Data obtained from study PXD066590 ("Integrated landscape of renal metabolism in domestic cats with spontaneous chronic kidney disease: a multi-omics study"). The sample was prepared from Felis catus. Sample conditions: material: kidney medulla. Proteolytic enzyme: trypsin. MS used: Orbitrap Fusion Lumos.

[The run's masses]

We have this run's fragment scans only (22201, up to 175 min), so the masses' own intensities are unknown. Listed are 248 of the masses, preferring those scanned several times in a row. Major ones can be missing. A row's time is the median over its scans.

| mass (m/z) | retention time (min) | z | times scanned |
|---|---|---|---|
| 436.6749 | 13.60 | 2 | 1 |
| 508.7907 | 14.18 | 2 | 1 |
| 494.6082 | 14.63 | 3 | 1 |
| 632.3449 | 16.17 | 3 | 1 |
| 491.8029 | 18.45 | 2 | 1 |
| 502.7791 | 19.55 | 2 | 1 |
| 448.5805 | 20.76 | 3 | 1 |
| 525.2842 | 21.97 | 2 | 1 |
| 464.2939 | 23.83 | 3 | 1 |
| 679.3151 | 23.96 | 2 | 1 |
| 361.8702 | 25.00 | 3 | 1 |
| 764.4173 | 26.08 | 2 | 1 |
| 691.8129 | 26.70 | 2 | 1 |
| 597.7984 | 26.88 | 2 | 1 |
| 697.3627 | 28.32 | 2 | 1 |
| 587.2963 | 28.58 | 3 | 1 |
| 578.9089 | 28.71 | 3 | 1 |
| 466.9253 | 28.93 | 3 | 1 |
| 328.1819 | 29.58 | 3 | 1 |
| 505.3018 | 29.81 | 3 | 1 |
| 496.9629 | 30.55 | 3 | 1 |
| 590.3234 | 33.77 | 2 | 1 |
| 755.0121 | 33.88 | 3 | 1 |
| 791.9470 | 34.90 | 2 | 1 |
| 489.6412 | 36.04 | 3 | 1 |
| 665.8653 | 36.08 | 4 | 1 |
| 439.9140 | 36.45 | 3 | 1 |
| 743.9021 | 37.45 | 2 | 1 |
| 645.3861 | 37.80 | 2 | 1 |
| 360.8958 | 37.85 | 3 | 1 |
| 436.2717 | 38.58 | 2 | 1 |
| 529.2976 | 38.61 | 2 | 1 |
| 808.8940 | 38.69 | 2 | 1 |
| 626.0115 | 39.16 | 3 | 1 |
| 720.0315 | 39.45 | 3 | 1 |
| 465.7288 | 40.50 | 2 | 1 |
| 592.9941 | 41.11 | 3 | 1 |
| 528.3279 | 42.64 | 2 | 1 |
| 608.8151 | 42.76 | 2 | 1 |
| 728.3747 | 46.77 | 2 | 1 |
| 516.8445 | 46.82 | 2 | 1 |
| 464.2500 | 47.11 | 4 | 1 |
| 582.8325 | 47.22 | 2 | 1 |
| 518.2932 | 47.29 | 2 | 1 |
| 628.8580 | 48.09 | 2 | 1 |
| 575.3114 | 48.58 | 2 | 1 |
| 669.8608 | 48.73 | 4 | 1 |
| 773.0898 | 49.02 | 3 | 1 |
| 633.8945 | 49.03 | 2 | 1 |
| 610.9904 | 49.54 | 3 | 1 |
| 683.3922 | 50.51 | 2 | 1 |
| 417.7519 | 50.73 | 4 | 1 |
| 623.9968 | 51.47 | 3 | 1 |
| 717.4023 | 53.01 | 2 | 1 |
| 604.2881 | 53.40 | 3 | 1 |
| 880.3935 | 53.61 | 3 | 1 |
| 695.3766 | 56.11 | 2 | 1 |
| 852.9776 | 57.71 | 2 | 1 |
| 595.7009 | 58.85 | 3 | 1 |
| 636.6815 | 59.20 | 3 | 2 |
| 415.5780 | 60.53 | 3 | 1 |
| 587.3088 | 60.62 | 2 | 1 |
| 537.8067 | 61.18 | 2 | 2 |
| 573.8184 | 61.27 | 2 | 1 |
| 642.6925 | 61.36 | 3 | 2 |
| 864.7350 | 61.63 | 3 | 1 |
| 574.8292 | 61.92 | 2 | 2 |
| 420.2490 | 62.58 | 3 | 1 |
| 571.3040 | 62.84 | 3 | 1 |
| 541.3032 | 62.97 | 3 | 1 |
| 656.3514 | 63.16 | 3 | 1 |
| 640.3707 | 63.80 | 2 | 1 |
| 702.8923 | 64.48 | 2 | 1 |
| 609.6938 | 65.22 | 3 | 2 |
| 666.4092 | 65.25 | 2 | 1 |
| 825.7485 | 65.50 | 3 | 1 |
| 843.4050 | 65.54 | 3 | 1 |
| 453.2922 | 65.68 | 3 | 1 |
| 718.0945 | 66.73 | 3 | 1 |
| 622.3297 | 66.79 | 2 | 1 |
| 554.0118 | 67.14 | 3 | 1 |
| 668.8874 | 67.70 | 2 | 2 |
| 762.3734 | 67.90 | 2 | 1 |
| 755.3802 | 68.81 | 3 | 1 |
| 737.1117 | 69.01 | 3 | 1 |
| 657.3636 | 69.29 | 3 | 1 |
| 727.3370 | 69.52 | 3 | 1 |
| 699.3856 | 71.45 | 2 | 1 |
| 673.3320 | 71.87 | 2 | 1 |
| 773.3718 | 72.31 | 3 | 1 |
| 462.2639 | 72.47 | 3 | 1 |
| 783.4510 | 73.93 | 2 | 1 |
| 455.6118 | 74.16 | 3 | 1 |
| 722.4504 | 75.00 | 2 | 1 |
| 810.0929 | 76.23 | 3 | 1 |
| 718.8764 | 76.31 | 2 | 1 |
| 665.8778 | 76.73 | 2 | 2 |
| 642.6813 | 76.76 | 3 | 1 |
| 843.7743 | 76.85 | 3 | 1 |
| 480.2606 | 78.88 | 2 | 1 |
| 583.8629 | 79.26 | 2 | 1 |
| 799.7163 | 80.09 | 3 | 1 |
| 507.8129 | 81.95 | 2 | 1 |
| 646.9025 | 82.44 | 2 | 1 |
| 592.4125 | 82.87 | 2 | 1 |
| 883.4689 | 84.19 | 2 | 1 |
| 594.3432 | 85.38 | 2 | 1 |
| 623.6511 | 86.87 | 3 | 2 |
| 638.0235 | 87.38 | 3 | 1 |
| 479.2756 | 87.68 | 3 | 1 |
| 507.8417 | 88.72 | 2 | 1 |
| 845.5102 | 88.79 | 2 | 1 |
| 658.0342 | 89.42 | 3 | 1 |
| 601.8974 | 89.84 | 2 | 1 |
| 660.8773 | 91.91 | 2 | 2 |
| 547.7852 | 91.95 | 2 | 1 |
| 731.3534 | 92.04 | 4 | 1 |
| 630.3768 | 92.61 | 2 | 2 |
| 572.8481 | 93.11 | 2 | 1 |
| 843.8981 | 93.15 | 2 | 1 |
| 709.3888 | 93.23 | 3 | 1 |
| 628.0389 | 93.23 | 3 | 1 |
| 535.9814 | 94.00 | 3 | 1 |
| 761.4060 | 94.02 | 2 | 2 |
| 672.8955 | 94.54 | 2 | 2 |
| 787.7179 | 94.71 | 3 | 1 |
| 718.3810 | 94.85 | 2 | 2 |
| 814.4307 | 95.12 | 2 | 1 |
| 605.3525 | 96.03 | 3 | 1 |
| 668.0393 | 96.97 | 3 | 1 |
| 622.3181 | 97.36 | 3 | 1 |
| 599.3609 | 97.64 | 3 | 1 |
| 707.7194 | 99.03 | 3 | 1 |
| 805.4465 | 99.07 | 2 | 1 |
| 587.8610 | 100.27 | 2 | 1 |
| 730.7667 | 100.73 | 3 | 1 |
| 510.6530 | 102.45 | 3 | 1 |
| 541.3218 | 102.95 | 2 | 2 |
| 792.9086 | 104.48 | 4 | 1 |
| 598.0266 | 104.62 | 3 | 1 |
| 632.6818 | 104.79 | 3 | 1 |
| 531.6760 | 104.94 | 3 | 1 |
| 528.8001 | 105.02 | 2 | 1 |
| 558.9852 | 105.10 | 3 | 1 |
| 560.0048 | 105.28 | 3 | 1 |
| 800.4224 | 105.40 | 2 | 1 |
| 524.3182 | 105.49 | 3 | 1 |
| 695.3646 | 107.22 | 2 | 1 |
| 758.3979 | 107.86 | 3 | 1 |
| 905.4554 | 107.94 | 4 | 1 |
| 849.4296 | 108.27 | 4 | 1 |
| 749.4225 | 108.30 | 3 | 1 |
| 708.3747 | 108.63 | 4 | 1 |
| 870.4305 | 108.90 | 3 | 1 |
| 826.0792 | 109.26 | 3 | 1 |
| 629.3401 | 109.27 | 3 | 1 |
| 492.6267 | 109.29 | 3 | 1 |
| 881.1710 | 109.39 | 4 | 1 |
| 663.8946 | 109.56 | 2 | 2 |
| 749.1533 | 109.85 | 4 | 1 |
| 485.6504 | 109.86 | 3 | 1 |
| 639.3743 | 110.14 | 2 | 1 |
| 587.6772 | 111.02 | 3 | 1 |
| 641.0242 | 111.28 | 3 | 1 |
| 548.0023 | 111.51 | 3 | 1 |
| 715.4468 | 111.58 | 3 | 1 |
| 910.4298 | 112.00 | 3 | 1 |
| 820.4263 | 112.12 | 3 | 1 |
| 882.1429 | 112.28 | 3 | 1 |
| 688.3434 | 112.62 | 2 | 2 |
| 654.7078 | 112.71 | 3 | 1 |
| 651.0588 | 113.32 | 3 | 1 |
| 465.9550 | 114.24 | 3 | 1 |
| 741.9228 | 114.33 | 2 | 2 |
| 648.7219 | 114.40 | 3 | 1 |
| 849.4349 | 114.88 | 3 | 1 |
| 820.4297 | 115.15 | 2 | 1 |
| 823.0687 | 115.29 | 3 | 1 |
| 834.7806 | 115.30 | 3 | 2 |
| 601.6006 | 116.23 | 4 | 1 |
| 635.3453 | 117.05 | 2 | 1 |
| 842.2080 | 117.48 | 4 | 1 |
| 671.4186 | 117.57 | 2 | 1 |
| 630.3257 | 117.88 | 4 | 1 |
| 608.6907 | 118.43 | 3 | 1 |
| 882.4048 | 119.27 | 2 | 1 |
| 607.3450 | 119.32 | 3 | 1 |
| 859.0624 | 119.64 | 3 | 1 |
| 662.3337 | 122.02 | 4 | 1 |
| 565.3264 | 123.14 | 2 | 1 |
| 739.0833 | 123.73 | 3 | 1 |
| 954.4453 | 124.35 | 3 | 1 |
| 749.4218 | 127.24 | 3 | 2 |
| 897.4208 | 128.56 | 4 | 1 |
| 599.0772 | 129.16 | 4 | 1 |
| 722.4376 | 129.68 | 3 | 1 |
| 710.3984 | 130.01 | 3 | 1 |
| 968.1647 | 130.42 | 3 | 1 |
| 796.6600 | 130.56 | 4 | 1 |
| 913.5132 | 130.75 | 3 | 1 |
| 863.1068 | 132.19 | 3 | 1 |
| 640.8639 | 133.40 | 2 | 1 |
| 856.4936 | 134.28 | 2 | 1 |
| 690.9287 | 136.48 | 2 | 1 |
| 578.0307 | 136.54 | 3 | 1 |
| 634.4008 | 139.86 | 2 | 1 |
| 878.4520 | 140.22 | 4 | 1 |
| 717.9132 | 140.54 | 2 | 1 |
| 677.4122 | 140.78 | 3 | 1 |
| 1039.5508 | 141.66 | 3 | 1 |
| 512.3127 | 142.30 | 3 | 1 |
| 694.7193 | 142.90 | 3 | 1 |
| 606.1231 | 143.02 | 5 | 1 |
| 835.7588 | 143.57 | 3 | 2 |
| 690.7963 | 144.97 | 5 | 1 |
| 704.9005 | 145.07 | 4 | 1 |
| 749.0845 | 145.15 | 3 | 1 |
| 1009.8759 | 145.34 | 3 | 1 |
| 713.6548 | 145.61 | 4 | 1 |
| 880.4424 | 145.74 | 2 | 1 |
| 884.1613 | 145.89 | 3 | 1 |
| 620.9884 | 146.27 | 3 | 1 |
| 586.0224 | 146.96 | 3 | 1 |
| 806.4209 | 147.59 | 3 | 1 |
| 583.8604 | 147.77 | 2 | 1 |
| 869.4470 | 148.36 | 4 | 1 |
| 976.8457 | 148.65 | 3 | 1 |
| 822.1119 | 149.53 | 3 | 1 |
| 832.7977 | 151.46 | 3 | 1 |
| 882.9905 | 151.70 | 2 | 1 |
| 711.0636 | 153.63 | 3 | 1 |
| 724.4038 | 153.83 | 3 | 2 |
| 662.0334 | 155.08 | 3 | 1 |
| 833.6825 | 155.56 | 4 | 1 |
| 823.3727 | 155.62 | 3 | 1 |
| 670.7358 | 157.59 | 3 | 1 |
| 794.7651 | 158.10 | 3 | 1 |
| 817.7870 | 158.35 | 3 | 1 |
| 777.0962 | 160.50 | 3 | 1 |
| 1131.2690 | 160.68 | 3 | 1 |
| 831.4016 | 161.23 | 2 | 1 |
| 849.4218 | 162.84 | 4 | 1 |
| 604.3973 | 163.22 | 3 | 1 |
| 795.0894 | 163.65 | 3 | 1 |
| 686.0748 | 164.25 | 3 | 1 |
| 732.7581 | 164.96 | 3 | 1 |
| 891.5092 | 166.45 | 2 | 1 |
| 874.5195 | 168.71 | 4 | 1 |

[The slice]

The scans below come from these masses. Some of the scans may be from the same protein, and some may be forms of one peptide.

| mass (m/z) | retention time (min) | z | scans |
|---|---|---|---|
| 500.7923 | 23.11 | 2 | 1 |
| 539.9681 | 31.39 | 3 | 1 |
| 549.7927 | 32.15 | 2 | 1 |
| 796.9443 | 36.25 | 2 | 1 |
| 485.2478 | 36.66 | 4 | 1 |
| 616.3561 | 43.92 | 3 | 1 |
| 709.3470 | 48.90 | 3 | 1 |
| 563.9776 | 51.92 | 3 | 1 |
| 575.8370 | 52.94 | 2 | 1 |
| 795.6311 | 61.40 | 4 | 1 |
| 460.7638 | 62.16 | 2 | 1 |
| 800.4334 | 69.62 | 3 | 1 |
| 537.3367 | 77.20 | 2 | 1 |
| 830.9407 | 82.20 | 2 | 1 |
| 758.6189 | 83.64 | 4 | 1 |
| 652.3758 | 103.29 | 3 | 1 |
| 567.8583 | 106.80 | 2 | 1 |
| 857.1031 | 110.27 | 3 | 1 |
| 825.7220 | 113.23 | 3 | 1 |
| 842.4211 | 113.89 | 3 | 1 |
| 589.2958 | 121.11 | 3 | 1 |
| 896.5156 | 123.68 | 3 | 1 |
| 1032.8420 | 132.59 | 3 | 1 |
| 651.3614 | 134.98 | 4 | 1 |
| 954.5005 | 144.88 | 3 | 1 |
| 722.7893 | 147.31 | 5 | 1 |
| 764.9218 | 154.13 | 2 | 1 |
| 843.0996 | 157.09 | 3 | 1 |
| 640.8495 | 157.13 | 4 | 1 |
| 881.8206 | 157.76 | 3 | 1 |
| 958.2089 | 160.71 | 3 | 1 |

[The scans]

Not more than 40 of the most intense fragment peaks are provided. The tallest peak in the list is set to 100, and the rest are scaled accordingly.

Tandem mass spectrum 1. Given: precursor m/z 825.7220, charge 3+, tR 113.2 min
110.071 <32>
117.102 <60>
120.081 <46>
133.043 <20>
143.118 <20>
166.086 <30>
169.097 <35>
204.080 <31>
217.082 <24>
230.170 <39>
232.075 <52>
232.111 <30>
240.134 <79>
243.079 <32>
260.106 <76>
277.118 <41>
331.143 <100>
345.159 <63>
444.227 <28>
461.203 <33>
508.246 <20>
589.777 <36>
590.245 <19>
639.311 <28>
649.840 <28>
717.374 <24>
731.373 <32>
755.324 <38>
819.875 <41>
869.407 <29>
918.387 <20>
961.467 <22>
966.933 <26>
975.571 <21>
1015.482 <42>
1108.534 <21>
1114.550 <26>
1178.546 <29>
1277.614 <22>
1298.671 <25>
Match: VC(+57.02)ALVSC(+57.02)ASHK(+229.16)DYPFTDEF
Certainty: high, 90%
Ions assigned:
imm H: 110.071
imm F: 120.081
imm C(cam): 133.043
y(1): 166.086
tag ion: 230.170
a(2): 232.111
b(2): 260.106
y(2)-H2O: 277.118
b(3): 331.143
internal C(+57.02)AL: 345.159
b(4): 444.227
internal PFTD: 461.203
internal PFTDE: 590.245
y(6): 755.324
y(7): 918.387
y(14)²⁺: 966.933
y(17)²⁺: 1108.534

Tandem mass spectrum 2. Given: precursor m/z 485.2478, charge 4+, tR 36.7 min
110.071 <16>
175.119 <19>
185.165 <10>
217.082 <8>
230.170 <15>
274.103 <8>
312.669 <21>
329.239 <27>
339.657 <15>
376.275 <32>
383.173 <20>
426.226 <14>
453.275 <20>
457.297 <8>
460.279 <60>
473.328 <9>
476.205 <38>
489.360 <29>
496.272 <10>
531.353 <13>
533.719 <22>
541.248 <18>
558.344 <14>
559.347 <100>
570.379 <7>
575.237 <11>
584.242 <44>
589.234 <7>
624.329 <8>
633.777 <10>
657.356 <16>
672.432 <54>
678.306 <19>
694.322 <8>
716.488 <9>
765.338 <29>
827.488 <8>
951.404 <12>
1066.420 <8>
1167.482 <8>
Match: (+229.16)-VMVIVTDGESHDNHR
Certainty: very high, 99%
Ions assigned:
imm H: 110.071
y(1): 175.119
internal TD: 217.082
tag ion: 230.170
internal TDG: 274.103
b(1): 329.239
y(5)²⁺: 339.657
y(6)²⁺: 383.173
b(2): 460.279
y(8)²⁺: 476.205
a(3): 531.353
y(9)²⁺: 533.719
y(4): 541.248
b(3): 559.347
y(10)-H2O²⁺: 575.237
y(10)²⁺: 584.242
y(11)²⁺: 633.777
b(4): 672.432
y(5): 678.306
y(6): 765.338
y(8): 951.404
y(9): 1066.420
y(10): 1167.482

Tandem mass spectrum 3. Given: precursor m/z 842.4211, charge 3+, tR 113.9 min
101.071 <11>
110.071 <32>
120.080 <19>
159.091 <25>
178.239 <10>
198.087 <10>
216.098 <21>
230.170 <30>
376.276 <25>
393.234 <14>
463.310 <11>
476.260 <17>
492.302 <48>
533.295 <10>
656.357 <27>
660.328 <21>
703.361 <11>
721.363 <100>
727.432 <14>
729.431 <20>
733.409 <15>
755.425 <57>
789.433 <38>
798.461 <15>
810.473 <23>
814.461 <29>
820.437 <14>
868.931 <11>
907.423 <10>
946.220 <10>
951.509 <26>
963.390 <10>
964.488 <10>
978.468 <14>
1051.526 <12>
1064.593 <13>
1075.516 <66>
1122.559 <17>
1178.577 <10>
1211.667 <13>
Match: (+229.16)-YVPGSSSGSANTLPAADPFTGSGR
Certainty: high, 90%
Ions assigned:
imm F: 120.080
internal GSA-H2O: 198.087
internal GSA: 216.098
tag ion: 230.170
b(1): 393.234
b(2): 492.302
y(7)-H2O: 703.361
y(7): 721.363
b(5): 733.409
b(6): 820.437
y(9): 907.423
b(8): 964.488
y(10): 978.468
b(9): 1051.526
y(11): 1075.516
b(10): 1122.559

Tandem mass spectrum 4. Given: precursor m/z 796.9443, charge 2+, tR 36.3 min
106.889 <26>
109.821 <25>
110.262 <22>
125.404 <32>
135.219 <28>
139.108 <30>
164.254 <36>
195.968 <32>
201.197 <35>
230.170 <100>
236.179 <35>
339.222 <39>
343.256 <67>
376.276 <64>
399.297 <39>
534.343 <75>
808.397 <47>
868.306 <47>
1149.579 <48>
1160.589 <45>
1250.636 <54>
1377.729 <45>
Match: no peptide assigned

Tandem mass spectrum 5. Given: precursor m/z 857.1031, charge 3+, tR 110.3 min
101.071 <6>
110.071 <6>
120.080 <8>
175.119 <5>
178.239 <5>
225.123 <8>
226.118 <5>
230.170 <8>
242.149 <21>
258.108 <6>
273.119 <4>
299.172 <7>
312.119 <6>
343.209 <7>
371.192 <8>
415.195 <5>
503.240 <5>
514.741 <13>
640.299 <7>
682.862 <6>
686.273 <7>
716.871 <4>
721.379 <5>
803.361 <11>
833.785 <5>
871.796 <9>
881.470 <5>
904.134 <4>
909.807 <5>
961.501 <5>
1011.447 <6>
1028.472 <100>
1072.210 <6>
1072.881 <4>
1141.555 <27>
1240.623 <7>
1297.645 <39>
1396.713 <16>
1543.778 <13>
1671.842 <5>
Match: IQEAASQGLQFVGVIPQYHC(+57.02)PAR
Certainty: very high, 99%
Ions assigned:
imm Q: 101.071
imm H: 110.071
imm F: 120.080
y(1): 175.119
b(2)-NH3: 225.123
internal PQ: 226.118
b(2): 242.149
internal QE: 258.108
internal SQG: 273.119
internal QGL: 299.172
y(3): 343.209
b(3): 371.192
y(4): 503.240
y(8)²⁺: 514.741
y(5): 640.299
internal PQYHC(+57.02): 686.273
y(6): 803.361
y(8)-NH3: 1011.447
y(8): 1028.472
y(9): 1141.555
y(10): 1240.623
y(11): 1297.645
y(12): 1396.713
y(13): 1543.778
y(14): 1671.842

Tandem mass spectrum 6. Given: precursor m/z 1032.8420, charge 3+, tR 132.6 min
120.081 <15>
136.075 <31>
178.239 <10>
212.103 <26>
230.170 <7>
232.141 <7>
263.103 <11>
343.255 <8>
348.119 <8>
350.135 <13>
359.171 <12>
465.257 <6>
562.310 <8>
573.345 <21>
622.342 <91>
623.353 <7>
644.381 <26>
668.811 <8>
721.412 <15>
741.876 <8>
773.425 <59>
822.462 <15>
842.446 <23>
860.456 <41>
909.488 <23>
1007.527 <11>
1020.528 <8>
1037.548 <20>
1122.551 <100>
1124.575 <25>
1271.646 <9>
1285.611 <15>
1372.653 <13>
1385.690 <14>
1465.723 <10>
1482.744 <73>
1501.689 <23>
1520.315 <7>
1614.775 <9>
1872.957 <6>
Match: (+229.16)-LTEAESFDYSEIPNFSQSTVPGHVGR
Certainty: very high, 99%
Ions assigned:
imm F: 120.081
imm Y: 136.075
internal PN: 212.103
tag ion: 230.170
y(2): 232.141
internal FD: 263.103
b(1): 343.255
internal SFD: 350.135
internal PNF: 359.171
b(3): 573.345
y(6): 622.342
b(4): 644.381
y(7): 721.412
y(14)²⁺: 741.876
b(5): 773.425
y(8): 822.462
b(6)-H2O: 842.446
b(6): 860.456
y(9): 909.488
b(7): 1007.527
y(10)-NH3: 1020.528
y(10): 1037.548
b(8): 1122.551
y(11): 1124.575
y(12): 1271.646
b(9): 1285.611
b(10): 1372.653
y(13): 1385.690
y(14)-NH3: 1465.723
y(14): 1482.744
b(11): 1501.689
b(12): 1614.775

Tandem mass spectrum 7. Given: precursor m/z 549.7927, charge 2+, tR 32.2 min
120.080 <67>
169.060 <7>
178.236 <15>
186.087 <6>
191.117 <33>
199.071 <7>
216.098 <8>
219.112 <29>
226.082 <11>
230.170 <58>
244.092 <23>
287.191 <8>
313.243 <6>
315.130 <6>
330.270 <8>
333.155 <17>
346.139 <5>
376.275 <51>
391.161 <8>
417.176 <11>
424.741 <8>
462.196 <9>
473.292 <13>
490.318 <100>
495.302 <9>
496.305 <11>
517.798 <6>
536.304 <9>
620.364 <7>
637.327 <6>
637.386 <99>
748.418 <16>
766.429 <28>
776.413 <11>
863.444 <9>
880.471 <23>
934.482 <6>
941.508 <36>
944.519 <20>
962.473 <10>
Match: FANEFNK(+229.16)
Certainty: very high, 98%
Ions assigned:
imm F: 120.080
internal AN: 186.087
a(2): 191.117
internal NE-CO: 216.098
b(2): 219.112
internal NE-H2O: 226.082
tag ion: 230.170
internal NE: 244.092
internal ANE: 315.130
b(3): 333.155
y(1): 376.275
internal NEF: 391.161
b(4): 462.196
y(2)-NH3: 473.292
y(2): 490.318
y(3)-NH3: 620.364
y(3): 637.386
y(4)-H2O: 748.418
y(4): 766.429
y(5)-NH3: 863.444
y(5): 880.471
y(6)-NH3: 934.482

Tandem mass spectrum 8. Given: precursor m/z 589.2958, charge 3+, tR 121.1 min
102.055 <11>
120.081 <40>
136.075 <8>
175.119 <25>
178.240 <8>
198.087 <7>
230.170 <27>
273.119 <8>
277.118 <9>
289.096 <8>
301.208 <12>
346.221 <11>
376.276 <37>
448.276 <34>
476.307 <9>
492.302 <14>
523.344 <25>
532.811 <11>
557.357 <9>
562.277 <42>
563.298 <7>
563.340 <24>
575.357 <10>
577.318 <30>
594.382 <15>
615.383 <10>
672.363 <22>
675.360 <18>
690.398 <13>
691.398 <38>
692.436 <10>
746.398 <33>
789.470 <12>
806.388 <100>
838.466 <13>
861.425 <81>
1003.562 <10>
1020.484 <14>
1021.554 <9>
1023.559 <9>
Match: (+229.16)-AFQ(+0.98)NDVDALC(+57.02)NLR
Certainty: high, 90%
Other contenders: (+229.16)-AFQN(+0.98)DVDALC(+57.02)NLR, very low, 5%
Ions assigned, taking the likeliest candidate:
imm F: 120.081
y(1): 175.119
tag ion: 230.170
internal FQ(+0.98): 277.118
b(1): 301.208
b(2): 448.276
y(4): 562.277
b(3): 577.318
y(5): 675.360
y(6): 746.398
b(5): 806.388
y(7): 861.425
b(7): 1020.484

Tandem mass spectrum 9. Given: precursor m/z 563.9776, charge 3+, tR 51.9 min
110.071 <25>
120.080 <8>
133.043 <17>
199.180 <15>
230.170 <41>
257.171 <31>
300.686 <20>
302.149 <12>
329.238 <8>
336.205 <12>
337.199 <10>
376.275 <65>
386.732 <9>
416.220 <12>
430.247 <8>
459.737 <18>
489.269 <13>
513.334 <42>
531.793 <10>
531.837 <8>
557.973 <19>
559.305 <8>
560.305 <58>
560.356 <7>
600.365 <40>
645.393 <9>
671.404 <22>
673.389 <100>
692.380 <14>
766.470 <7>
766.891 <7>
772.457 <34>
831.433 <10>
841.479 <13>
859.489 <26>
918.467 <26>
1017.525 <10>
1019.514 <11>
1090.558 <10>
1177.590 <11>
Match: (+229.16)-VC(+57.02)ALVSC(+57.02)ASHK(+229.16)
Certainty: very high, 99%
Ions assigned:
imm H: 110.071
imm C(cam): 133.043
tag ion: 230.170
y(2)²⁺: 257.171
y(3)²⁺: 300.686
b(1): 329.238
y(4)²⁺: 336.205
y(1): 376.275
y(5)²⁺: 416.220
y(6)²⁺: 459.737
b(2): 489.269
y(2): 513.334
precursor-H2O³⁺: 557.973
b(3): 560.305
y(3): 600.365
a(4): 645.393
y(4): 671.404
b(4): 673.389
b(5): 772.457
y(5): 831.433
b(6)-H2O: 841.479
b(6): 859.489
y(6): 918.467
y(7): 1017.525
b(7): 1019.514
b(8): 1090.558
b(9): 1177.590

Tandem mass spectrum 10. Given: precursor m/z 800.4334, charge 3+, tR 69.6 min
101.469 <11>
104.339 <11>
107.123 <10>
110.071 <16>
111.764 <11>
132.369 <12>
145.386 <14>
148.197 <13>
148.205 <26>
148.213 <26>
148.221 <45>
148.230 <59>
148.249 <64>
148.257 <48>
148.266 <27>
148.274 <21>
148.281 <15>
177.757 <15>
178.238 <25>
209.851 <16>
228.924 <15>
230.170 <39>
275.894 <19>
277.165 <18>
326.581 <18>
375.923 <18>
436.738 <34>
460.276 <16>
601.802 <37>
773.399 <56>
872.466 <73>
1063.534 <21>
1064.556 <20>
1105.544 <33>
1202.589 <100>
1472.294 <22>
Match: (+229.16)-AAAGDSAVLVLPPSPGPHSSSPR
Certainty: low, 60%
Ions assigned:
imm H: 110.071
tag ion: 230.170
y(12)²⁺: 601.802
b(7): 773.399
b(8): 872.466
b(21)²⁺: 1064.556
y(11): 1105.544
y(12): 1202.589

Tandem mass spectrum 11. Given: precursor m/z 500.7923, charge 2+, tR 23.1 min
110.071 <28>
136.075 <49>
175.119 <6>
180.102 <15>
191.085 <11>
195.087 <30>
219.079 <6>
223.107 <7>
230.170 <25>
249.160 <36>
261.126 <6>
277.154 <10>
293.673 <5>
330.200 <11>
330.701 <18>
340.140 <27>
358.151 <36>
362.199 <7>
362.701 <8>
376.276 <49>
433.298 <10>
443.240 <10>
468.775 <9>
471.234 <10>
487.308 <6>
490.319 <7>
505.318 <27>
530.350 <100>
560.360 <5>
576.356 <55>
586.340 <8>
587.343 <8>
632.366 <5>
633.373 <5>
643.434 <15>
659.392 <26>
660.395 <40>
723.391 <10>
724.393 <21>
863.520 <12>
Match: HGYIPGK(+229.16)
Certainty: very high, 99%
Ions assigned:
imm H: 110.071
imm Y: 136.075
b(2): 195.087
tag ion: 230.170
internal YI-CO: 249.160
internal YI: 277.154
b(3)-H2O: 340.140
b(3): 358.151
y(1): 376.276
y(2): 433.298
a(4): 443.240
b(4): 471.234
y(3): 530.350
y(4): 643.434
y(6): 863.520

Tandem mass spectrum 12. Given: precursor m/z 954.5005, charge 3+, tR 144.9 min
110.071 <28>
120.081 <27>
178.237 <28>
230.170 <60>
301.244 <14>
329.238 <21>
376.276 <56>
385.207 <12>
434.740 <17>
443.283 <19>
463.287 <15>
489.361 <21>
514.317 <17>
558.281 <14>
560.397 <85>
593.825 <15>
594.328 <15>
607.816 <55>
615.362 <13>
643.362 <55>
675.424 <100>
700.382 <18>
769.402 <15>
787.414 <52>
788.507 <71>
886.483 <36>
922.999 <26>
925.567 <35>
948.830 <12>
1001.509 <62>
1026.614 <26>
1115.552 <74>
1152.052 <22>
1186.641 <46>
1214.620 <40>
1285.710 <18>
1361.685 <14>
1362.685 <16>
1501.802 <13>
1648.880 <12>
Match: (+229.16)-VNAEGSVDNVFSQVC(+57.02)THLDALK(+229.16)
Certainty: very high, 99%
Ions assigned:
imm H: 110.071
imm F: 120.081
tag ion: 230.170
a(1): 301.244
b(1): 329.238
y(1): 376.276
b(2): 443.283
y(6)²⁺: 463.287
y(2): 489.361
b(3): 514.317
y(3): 560.397
y(8)²⁺: 593.825
y(8)²⁺ 13C: 594.328
a(4): 615.362
b(4): 643.362
y(4): 675.424
b(5): 700.382
b(6)-H2O: 769.402
b(6): 787.414
y(5): 788.507
b(7): 886.483
y(6): 925.567
precursor-NH3³⁺: 948.830
b(8): 1001.509
y(7): 1026.614
b(9): 1115.552
y(8): 1186.641
b(10): 1214.620
y(9): 1285.710
b(11): 1361.685
b(11) 13C: 1362.685

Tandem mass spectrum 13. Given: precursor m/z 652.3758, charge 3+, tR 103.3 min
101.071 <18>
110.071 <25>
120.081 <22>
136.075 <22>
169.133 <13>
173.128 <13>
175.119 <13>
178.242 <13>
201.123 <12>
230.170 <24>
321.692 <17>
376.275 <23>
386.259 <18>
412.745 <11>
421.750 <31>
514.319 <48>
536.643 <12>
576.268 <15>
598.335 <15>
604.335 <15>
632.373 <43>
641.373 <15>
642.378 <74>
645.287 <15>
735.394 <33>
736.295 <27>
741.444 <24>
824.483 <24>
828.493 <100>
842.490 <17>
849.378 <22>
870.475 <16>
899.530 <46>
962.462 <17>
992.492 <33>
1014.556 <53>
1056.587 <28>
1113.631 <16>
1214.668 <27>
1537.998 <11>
Match: (+229.16)-GVQQVTVDAPVSSVALR
Certainty: very high, 99%
Ions assigned:
imm Q: 101.071
internal VT-CO: 173.128
y(1): 175.119
internal VT: 201.123
tag ion: 230.170
b(2): 386.259
b(3): 514.319
y(6): 632.373
b(4): 642.378
b(5): 741.444
b(6)-H2O: 824.483
y(8): 828.493
b(6): 842.490
y(9): 899.530
y(10): 1014.556
b(8): 1056.587
y(11): 1113.631
y(12): 1214.668

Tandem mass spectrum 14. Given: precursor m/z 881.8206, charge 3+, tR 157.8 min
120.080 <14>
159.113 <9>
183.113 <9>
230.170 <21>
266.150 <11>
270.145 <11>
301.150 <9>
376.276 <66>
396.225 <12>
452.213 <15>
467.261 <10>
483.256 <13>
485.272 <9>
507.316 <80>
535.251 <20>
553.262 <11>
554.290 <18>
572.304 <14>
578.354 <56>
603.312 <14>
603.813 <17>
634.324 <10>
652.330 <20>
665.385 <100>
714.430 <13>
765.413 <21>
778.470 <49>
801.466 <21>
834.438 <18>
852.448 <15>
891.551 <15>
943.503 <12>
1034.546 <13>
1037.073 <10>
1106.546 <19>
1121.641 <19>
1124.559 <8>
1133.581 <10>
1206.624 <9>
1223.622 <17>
Match: LGTAAASPPAGETVISVTELISAMK(+229.16)
Certainty: high, 90%
Ions assigned:
tag ion: 230.170
internal PPA: 266.150
internal GTAA: 301.150
y(1): 376.276
b(5)-H2O: 396.225
internal PPAGE: 452.213
b(6)-H2O: 467.261
b(6): 485.272
y(2): 507.316
internal PPAGET: 553.262
b(7)-H2O: 554.290
b(7): 572.304
y(3): 578.354
y(4): 665.385
y(5): 778.470
y(6): 891.551
b(13)-H2O: 1106.546
y(8): 1121.641
b(13): 1124.559
b(14): 1223.622

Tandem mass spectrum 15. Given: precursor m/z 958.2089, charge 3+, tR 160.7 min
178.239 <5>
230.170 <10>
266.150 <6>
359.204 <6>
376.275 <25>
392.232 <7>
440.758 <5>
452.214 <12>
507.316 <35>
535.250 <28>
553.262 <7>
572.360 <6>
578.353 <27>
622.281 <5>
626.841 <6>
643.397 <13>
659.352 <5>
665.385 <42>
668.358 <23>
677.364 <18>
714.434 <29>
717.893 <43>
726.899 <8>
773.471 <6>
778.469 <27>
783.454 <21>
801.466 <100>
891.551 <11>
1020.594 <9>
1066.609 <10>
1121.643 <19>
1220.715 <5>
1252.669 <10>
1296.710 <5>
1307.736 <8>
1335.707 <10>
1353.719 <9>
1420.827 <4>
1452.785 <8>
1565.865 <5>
Relative to scan 14, this peptide measures about 229.16 Da heavier. Recurring here: scan 14's y(1), y(2), y(3), y(4), y(5), y(6) and y(8). Moved by the same mass: that scan's b(6) to 714.434, b(7) to 801.466, b(13) to 1353.719, b(14) to 1452.785.
Match: (+229.16)-LGTAAASPPAGETVISVTELISAMK(+229.16)
Certainty: very high, 99%
Ions assigned:
tag ion: 230.170
internal PPA: 266.150
y(1): 376.275
internal PPAGE: 452.214
y(2): 507.316
internal PPAGET: 553.262
b(4): 572.360
y(3): 578.353
b(5): 643.397
y(4): 665.385
b(6): 714.434
a(7): 773.471
y(5): 778.469
b(7)-H2O: 783.454
b(7): 801.466
y(6): 891.551
y(7): 1020.594
b(10): 1066.609
y(8): 1121.643
y(9): 1220.715
b(12): 1252.669
y(10): 1307.736
b(13)-H2O: 1335.707
b(13): 1353.719
y(11): 1420.827
b(14): 1452.785
b(15): 1565.865

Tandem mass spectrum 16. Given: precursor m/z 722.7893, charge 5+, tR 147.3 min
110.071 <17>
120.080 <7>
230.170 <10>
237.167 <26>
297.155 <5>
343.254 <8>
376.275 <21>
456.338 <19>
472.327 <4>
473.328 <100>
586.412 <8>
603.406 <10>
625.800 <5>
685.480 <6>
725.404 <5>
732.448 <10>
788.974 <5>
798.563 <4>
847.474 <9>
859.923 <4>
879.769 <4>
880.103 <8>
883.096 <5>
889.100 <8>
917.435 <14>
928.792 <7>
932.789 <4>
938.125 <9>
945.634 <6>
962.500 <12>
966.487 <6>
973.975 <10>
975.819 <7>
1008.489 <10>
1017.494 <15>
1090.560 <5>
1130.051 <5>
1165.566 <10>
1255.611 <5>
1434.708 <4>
Match: (+229.16)-IIFEDDQC(+57.02)LAFHDISPQAPTHFLVIPK(+229.16)
Certainty: very high, 99%
Ions assigned:
imm H: 110.071
imm F: 120.080
tag ion: 230.170
y(2)²⁺: 237.167
internal PQA: 297.155
b(1): 343.254
y(1): 376.275
b(2): 456.338
y(2): 473.328
y(3): 586.412
b(3): 603.406
y(4): 685.480
b(4): 732.448
y(12)²⁺: 788.974
y(5): 798.563
b(5): 847.474
b(12)²⁺: 859.923
b(21)³⁺: 889.100
b(13)²⁺: 917.435
b(22)³⁺: 938.125
y(6): 945.634
b(6): 962.500
b(14)²⁺: 973.975
b(23)³⁺: 975.819
b(15)-H2O²⁺: 1008.489
b(15)²⁺: 1017.494
b(7): 1090.560
b(17)²⁺: 1130.051
b(18)²⁺: 1165.566
b(20)-H2O²⁺: 1255.611
b(10): 1434.708

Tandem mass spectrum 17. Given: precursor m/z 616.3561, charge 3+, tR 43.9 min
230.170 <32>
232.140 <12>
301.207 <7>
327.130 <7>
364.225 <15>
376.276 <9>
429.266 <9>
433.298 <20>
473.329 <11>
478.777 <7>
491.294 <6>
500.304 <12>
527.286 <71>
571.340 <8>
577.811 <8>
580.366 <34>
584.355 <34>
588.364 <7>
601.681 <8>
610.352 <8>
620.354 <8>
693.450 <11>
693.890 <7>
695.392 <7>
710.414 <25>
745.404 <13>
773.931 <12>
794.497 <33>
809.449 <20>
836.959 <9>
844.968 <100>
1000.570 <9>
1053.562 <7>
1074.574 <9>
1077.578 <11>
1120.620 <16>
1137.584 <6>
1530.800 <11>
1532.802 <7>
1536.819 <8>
Match: (+229.16)-AQAARPGGDTIFGK(+229.16)
Certainty: very high, 99%
Ions assigned:
tag ion: 230.170
b(1): 301.207
internal PGGD: 327.130
b(5)²⁺: 364.225
y(1): 376.276
b(2): 429.266
y(2): 433.298
b(3): 500.304
b(9)²⁺: 527.286
b(4): 571.340
b(10)²⁺: 577.811
y(3): 580.366
precursor-H2O³⁺: 610.352
y(4): 693.450
b(5)-NH3: 710.414
y(13)²⁺: 773.931
y(5): 794.497
b(9): 1053.562
y(9): 1120.620
b(10)-NH3: 1137.584

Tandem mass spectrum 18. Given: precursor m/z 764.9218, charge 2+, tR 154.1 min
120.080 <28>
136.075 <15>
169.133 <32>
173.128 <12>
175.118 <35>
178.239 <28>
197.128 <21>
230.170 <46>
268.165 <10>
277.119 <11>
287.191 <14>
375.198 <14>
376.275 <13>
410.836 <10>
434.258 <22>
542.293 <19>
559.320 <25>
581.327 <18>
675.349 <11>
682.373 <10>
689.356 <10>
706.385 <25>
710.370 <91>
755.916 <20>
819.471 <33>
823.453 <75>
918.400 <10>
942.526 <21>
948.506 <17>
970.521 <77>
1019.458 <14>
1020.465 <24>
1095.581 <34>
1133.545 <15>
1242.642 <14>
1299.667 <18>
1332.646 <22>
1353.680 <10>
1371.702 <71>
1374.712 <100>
Match: (+229.16)-GFFELFPSLSR
Certainty: very high, 99%
Ions assigned:
imm F: 120.080
y(1): 175.118
tag ion: 230.170
internal FE: 277.119
b(1): 287.191
b(2): 434.258
y(5)-NH3: 542.293
y(5): 559.320
b(3): 581.327
a(4): 682.373
y(6)-NH3: 689.356
y(6): 706.385
b(4): 710.370
precursor-H2O²⁺: 755.916
y(7): 819.471
b(5): 823.453
a(6): 942.526
y(8): 948.506
b(6): 970.521
y(9): 1095.581
y(10): 1242.642

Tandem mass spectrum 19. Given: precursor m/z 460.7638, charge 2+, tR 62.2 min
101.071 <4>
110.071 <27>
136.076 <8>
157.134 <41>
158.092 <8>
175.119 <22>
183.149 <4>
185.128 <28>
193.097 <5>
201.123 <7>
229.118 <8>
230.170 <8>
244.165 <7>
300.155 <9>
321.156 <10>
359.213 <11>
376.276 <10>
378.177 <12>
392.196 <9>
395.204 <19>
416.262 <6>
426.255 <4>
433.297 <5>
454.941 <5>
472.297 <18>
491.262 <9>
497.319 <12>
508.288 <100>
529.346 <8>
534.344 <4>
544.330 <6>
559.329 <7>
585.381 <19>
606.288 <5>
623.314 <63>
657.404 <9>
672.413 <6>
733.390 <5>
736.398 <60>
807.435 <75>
Match: IAIDLGYR
Certainty: very high, 99%
Ions assigned:
imm Y: 136.076
a(2): 157.134
y(1)-NH3: 158.092
y(1): 175.119
b(2): 185.128
internal ID-CO: 201.123
internal ID: 229.118
internal AID: 300.155
y(2)-NH3: 321.156
y(3)-NH3: 378.177
y(3): 395.204
y(4)-NH3: 491.262
y(4): 508.288
y(5)-NH3: 606.288
y(5): 623.314
y(6): 736.398
y(7): 807.435

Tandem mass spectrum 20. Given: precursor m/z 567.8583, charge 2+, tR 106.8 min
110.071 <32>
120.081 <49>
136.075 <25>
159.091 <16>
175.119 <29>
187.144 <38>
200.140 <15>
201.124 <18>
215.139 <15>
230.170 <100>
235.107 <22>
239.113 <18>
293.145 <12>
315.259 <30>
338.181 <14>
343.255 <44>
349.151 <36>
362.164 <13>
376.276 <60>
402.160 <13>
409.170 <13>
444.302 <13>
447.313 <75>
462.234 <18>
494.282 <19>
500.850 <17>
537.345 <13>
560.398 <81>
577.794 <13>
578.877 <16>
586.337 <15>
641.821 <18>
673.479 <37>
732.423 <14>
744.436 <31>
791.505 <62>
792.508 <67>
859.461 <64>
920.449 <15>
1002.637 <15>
Match: SFNLIIAK(+229.16)
Certainty: very high, 99%
Ions assigned:
imm F: 120.081
tag ion: 230.170
b(2): 235.107
b(3): 349.151
y(1): 376.276
y(2): 447.313
b(4): 462.234
y(3): 560.398
y(4): 673.479

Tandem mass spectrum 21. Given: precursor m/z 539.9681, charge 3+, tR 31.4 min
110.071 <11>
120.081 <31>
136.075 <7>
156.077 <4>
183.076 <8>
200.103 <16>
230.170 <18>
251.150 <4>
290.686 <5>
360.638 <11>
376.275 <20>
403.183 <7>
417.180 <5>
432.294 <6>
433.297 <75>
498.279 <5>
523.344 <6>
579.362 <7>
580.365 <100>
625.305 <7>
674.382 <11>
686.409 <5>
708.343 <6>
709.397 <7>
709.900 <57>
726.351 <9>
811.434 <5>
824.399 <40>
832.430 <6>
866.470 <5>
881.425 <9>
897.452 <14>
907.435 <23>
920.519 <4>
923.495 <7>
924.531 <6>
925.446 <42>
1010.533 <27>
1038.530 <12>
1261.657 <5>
Relative to scan 17, this peptide measures about 229.16 Da lighter. Recurring here: scan 17's y(1), y(2) and y(3). Moved by the same mass: that scan's b(2) to 200.103, b(9) to 824.399.
Match: AQAARPGGDTIFGK(+229.16)
Certainty: very high, 99%
Ions assigned:
imm F: 120.081
b(2)-NH3: 183.076
b(2): 200.103
tag ion: 230.170
y(3)²⁺: 290.686
y(1): 376.275
y(2): 433.297
b(5): 498.279
y(3): 580.365
y(11)²⁺: 674.382
y(12)²⁺: 709.900
b(9): 824.399
a(10): 897.452
b(10)-H2O: 907.435
b(10): 925.446
a(11): 1010.533
b(11): 1038.530

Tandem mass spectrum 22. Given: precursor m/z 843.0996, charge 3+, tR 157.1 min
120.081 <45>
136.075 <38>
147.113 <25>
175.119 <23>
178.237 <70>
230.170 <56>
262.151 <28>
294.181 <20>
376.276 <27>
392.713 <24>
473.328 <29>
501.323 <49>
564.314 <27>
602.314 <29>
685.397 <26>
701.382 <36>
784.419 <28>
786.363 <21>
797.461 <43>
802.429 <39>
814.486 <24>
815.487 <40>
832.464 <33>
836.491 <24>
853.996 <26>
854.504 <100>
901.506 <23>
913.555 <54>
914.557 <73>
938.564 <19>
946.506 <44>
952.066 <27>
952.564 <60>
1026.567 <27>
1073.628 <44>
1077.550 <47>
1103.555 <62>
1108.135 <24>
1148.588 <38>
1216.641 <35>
Match: (+229.16)-GWEVTVSDLYAMNFNPVISR
Certainty: very high, 99%
Ions assigned:
imm F: 120.081
imm Y: 136.075
y(1): 175.119
tag ion: 230.170
y(2): 262.151
b(3): 602.314
y(6): 685.397
b(4): 701.382
b(5)-H2O: 784.419
b(5): 802.429
y(7): 832.464
b(6): 901.506
y(8): 946.506
y(9): 1077.550
b(8): 1103.555
y(10): 1148.588
b(9): 1216.641

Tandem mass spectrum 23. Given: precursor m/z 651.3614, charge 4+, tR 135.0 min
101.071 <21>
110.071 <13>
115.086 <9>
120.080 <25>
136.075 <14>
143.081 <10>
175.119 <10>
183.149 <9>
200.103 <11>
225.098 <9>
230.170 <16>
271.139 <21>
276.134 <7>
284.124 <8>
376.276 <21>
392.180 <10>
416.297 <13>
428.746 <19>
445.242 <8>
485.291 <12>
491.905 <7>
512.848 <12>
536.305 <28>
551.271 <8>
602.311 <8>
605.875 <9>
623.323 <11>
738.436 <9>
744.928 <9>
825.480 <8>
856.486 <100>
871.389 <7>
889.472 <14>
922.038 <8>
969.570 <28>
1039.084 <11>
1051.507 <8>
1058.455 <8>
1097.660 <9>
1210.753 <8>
Match: not identified

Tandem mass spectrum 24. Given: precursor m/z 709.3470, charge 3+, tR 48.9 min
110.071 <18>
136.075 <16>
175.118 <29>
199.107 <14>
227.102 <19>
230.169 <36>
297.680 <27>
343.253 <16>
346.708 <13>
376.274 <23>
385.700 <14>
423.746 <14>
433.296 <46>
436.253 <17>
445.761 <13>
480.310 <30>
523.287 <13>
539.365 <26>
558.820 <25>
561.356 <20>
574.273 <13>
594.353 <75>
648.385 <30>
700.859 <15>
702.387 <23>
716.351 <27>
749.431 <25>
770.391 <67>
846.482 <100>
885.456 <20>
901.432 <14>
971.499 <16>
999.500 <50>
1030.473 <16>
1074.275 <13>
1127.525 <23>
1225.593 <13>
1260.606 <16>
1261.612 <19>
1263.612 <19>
Match: RVVIAC(+57.02)EGNPEMPVHFDR
Certainty: high, 90%
Ions assigned:
imm H: 110.071
y(1): 175.118
y(6)²⁺: 385.700
b(5): 539.365
y(4): 574.273
y(6): 770.391
b(8): 885.456
y(7): 901.432
a(9): 971.499
b(9): 999.500
y(8): 1030.473
y(9): 1127.525
b(11): 1225.593

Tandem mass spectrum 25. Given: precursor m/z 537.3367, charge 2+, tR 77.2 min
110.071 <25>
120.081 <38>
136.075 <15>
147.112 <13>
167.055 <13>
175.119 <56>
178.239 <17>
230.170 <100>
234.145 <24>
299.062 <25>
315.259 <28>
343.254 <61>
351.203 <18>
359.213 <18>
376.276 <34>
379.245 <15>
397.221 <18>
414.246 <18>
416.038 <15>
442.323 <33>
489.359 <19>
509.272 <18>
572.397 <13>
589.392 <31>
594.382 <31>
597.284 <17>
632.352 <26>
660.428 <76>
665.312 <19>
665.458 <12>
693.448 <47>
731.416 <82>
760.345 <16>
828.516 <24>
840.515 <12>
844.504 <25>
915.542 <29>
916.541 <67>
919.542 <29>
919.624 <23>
Match: (+229.16)-LVFAPAAR
Certainty: very high, 99%
Ions assigned:
imm F: 120.081
y(1): 175.119
tag ion: 230.170
a(1): 315.259
b(1): 343.254
y(4)-NH3: 397.221
y(4): 414.246
b(2): 442.323
b(3): 589.392
y(6): 632.352
b(4): 660.428
y(7): 731.416
b(6): 828.516

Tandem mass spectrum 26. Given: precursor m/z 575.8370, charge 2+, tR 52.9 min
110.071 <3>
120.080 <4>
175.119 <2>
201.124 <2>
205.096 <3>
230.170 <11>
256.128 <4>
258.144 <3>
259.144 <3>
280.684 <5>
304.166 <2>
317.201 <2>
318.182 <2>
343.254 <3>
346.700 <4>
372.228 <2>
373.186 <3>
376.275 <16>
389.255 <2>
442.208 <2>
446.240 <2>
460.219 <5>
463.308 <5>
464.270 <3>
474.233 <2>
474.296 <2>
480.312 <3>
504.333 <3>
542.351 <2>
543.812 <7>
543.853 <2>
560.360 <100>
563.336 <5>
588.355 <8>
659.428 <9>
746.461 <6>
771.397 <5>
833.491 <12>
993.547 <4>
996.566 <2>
Match: FGISSVPSK(+229.16)
Certainty: very high, 99%
Ions assigned:
imm F: 120.080
internal IS: 201.124
b(2): 205.096
tag ion: 230.170
internal GIS: 258.144
b(3): 318.182
y(1): 376.275
y(2): 463.308
b(5)-H2O: 474.233
y(3)-H2O: 542.351
y(3): 560.360
y(4): 659.428
y(5): 746.461
y(6): 833.491

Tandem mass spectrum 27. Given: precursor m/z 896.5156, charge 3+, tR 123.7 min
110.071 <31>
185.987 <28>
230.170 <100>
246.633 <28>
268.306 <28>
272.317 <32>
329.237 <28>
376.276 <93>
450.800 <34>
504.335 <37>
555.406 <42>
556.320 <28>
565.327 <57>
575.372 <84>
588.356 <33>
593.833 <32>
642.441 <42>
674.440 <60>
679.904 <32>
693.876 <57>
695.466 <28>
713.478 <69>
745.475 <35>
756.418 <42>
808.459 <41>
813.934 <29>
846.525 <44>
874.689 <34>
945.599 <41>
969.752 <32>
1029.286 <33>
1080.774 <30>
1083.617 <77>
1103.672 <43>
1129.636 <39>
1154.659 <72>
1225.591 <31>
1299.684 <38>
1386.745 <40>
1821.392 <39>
Match: TK(+229.16)EQVTNVGEAVVTGVTAVAQK(+229.16)
Certainty: very high, 99%
Ions assigned:
tag ion: 230.170
y(1): 376.276
y(2): 504.335
b(8)-H2O²⁺: 556.320
b(8)²⁺: 565.327
y(3): 575.372
b(3): 588.356
b(9)²⁺: 593.833
y(4): 674.440
b(11)²⁺: 693.876
y(5): 745.475
y(6): 846.525
y(7): 945.599
y(9): 1103.672
b(8): 1129.636
b(11): 1386.745

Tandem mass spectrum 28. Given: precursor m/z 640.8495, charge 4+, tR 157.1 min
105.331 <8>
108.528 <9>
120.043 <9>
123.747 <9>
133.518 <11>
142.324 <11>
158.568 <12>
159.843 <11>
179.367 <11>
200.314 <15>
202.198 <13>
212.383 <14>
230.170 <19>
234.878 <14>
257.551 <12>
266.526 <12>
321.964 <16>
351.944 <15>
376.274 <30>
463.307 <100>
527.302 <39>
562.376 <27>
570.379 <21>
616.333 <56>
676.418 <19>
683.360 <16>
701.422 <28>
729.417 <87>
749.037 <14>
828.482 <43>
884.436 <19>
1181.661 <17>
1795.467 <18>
Match: none found

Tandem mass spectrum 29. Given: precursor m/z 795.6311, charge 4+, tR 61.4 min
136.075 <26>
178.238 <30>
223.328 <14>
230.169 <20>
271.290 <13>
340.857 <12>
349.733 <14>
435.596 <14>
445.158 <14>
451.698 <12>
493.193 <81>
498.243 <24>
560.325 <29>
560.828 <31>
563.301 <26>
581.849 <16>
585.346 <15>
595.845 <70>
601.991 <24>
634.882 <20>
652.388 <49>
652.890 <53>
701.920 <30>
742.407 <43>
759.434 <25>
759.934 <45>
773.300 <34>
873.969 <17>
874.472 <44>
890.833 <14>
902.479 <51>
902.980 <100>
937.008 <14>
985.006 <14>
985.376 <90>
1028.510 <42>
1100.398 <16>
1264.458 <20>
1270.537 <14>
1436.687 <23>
Match: (+229.16)-ALVRPSEHALVDNDGLYDPDC(+57.02)DHEGR
Certainty: high, 90%
Ions assigned:
imm Y: 136.075
tag ion: 230.169
y(8)²⁺: 493.193
y(4): 498.243
b(8)²⁺: 560.325
b(8)²⁺ 13C: 560.828
b(9)²⁺: 595.845
b(15)³⁺: 601.991
b(10)²⁺: 652.388
b(10)²⁺ 13C: 652.890
b(11)²⁺: 701.920
b(12)²⁺: 759.434
b(12)²⁺ 13C: 759.934
y(6): 773.300
b(14)²⁺: 873.969
b(15)²⁺: 902.479
b(15)²⁺ 13C: 902.980
y(8): 985.376
y(9): 1100.398

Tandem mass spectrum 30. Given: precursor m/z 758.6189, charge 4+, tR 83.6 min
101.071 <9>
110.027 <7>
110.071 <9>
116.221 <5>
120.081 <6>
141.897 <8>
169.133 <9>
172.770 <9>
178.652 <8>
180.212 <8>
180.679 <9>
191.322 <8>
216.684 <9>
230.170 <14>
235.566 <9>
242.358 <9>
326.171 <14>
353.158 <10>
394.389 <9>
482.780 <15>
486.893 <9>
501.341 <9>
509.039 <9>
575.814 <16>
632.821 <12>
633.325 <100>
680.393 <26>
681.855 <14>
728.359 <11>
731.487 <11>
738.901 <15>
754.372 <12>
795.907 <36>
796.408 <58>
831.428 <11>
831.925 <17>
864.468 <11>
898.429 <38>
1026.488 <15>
Match: (+229.16)-K(+229.16)FDDGEDPLDAESQQGGGGNPFHR
Certainty: high, 90%
Ions assigned:
imm Q: 101.071
imm H: 110.071
imm F: 120.081
tag ion: 230.170
internal DPL: 326.171
b(4)²⁺: 482.780
b(6)²⁺: 575.814
b(7)²⁺: 633.325
b(8)²⁺: 681.855
b(10)²⁺: 795.907
b(10)²⁺ 13C: 796.408
b(11)²⁺: 831.428
b(11)²⁺ 13C: 831.925
y(9): 898.429
y(10): 1026.488

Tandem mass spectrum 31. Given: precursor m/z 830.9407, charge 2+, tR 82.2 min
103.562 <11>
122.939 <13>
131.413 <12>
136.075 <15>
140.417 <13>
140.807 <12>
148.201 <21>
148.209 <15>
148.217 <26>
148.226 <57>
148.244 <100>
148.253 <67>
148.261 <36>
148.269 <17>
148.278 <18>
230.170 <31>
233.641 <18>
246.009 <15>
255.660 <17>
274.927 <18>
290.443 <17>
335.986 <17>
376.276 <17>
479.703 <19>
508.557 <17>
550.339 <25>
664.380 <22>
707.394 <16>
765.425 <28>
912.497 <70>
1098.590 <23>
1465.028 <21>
Match: unidentified

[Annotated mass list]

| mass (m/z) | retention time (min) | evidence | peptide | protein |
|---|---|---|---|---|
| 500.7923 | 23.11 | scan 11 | HGYIPGK(+229.16) | Coronin (A0ABI8A3Z4) |
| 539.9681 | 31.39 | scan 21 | AQAARPGGDTIFGK(+229.16) | HINT1 |
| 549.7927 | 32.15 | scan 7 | FANEFNK(+229.16) | BPHL |
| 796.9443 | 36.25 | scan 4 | unknown | - |
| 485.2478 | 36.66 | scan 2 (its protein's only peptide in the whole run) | (+229.16)-VMVIVTDGESHDNHR | ITGA1 (rests on one peptide) |
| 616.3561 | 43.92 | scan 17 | (+229.16)-AQAARPGGDTIFGK(+229.16) | HINT1 |
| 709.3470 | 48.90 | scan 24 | RVVIAC(+57.02)EGNPEMPVHFDR | RNASE4 |
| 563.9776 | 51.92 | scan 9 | (+229.16)-VC(+57.02)ALVSC(+57.02)ASHK(+229.16) | AKR1B1 |
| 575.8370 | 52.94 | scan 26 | FGISSVPSK(+229.16) | SARNP |
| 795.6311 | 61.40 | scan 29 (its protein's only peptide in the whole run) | (+229.16)-ALVRPSEHALVDNDGLYDPDC(+57.02)DHEGR | TACSTD2 (rests on one peptide) |
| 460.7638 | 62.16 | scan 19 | IAIDLGYR | AKR1B1 |
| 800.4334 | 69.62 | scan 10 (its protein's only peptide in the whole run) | (+229.16)-AAAGDSAVLVLPPSPGPHSSSPR (uncertain) | PDZ and LIM domain protein 2 (A0ABI8A1V2), if the peptide is right (rests on one peptide) |
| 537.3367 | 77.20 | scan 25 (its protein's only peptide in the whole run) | (+229.16)-LVFAPAAR | PROM2 (rests on one peptide) |
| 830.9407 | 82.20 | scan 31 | unknown | - |
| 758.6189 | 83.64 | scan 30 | (+229.16)-K(+229.16)FDDGEDPLDAESQQGGGGNPFHR | DNAJC3 |
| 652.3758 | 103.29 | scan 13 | (+229.16)-GVQQVTVDAPVSSVALR | RGN |
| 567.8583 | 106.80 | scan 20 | SFNLIIAK(+229.16) | CPT2 |
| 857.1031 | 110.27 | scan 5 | IQEAASQGLQFVGVIPQYHC(+57.02)PAR | RFTN1 |
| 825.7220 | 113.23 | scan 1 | VC(+57.02)ALVSC(+57.02)ASHK(+229.16)DYPFTDEF | AKR1B1 |
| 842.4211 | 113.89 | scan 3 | (+229.16)-YVPGSSSGSANTLPAADPFTGSGR | PLAA |
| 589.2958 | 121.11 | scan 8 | (+229.16)-AFQ(+0.98)NDVDALC(+57.02)NLR (site uncertain) | PCCB |
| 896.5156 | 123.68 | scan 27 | TK(+229.16)EQVTNVGEAVVTGVTAVAQK(+229.16) | SNCA |
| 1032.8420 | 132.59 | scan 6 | (+229.16)-LTEAESFDYSEIPNFSQSTVPGHVGR | PNP |
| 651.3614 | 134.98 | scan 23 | unknown | - |
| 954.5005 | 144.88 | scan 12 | (+229.16)-VNAEGSVDNVFSQVC(+57.02)THLDALK(+229.16) | AK1 |
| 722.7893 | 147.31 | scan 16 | (+229.16)-IIFEDDQC(+57.02)LAFHDISPQAPTHFLVIPK(+229.16) | HINT1 |
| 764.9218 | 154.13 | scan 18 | (+229.16)-GFFELFPSLSR | DNPEP |
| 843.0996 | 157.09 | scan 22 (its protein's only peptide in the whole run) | (+229.16)-GWEVTVSDLYAMNFNPVISR | NQO1 (rests on one peptide) |
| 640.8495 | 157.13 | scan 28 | unknown | - |
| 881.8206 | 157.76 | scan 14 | LGTAAASPPAGETVISVTELISAMK(+229.16) | LETM1 |
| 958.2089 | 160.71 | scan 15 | (+229.16)-LGTAAASPPAGETVISVTELISAMK(+229.16) | LETM1 |

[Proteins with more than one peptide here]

- Scans 1, 9 and 19: 3 peptides of NADP-dependent oxidoreductase domain-containing protein (AKR1B1, A0ABI7WVV4). These scans cover residues 34-41 and 298-316 of its 316 residues.
- Scans 16, 17 and 21: 2 peptides of Histidine triad nucleotide binding protein 1 (HINT1, A0ABI7YBX7). These scans cover residues 8-21 and 31-57 of its 126 residues.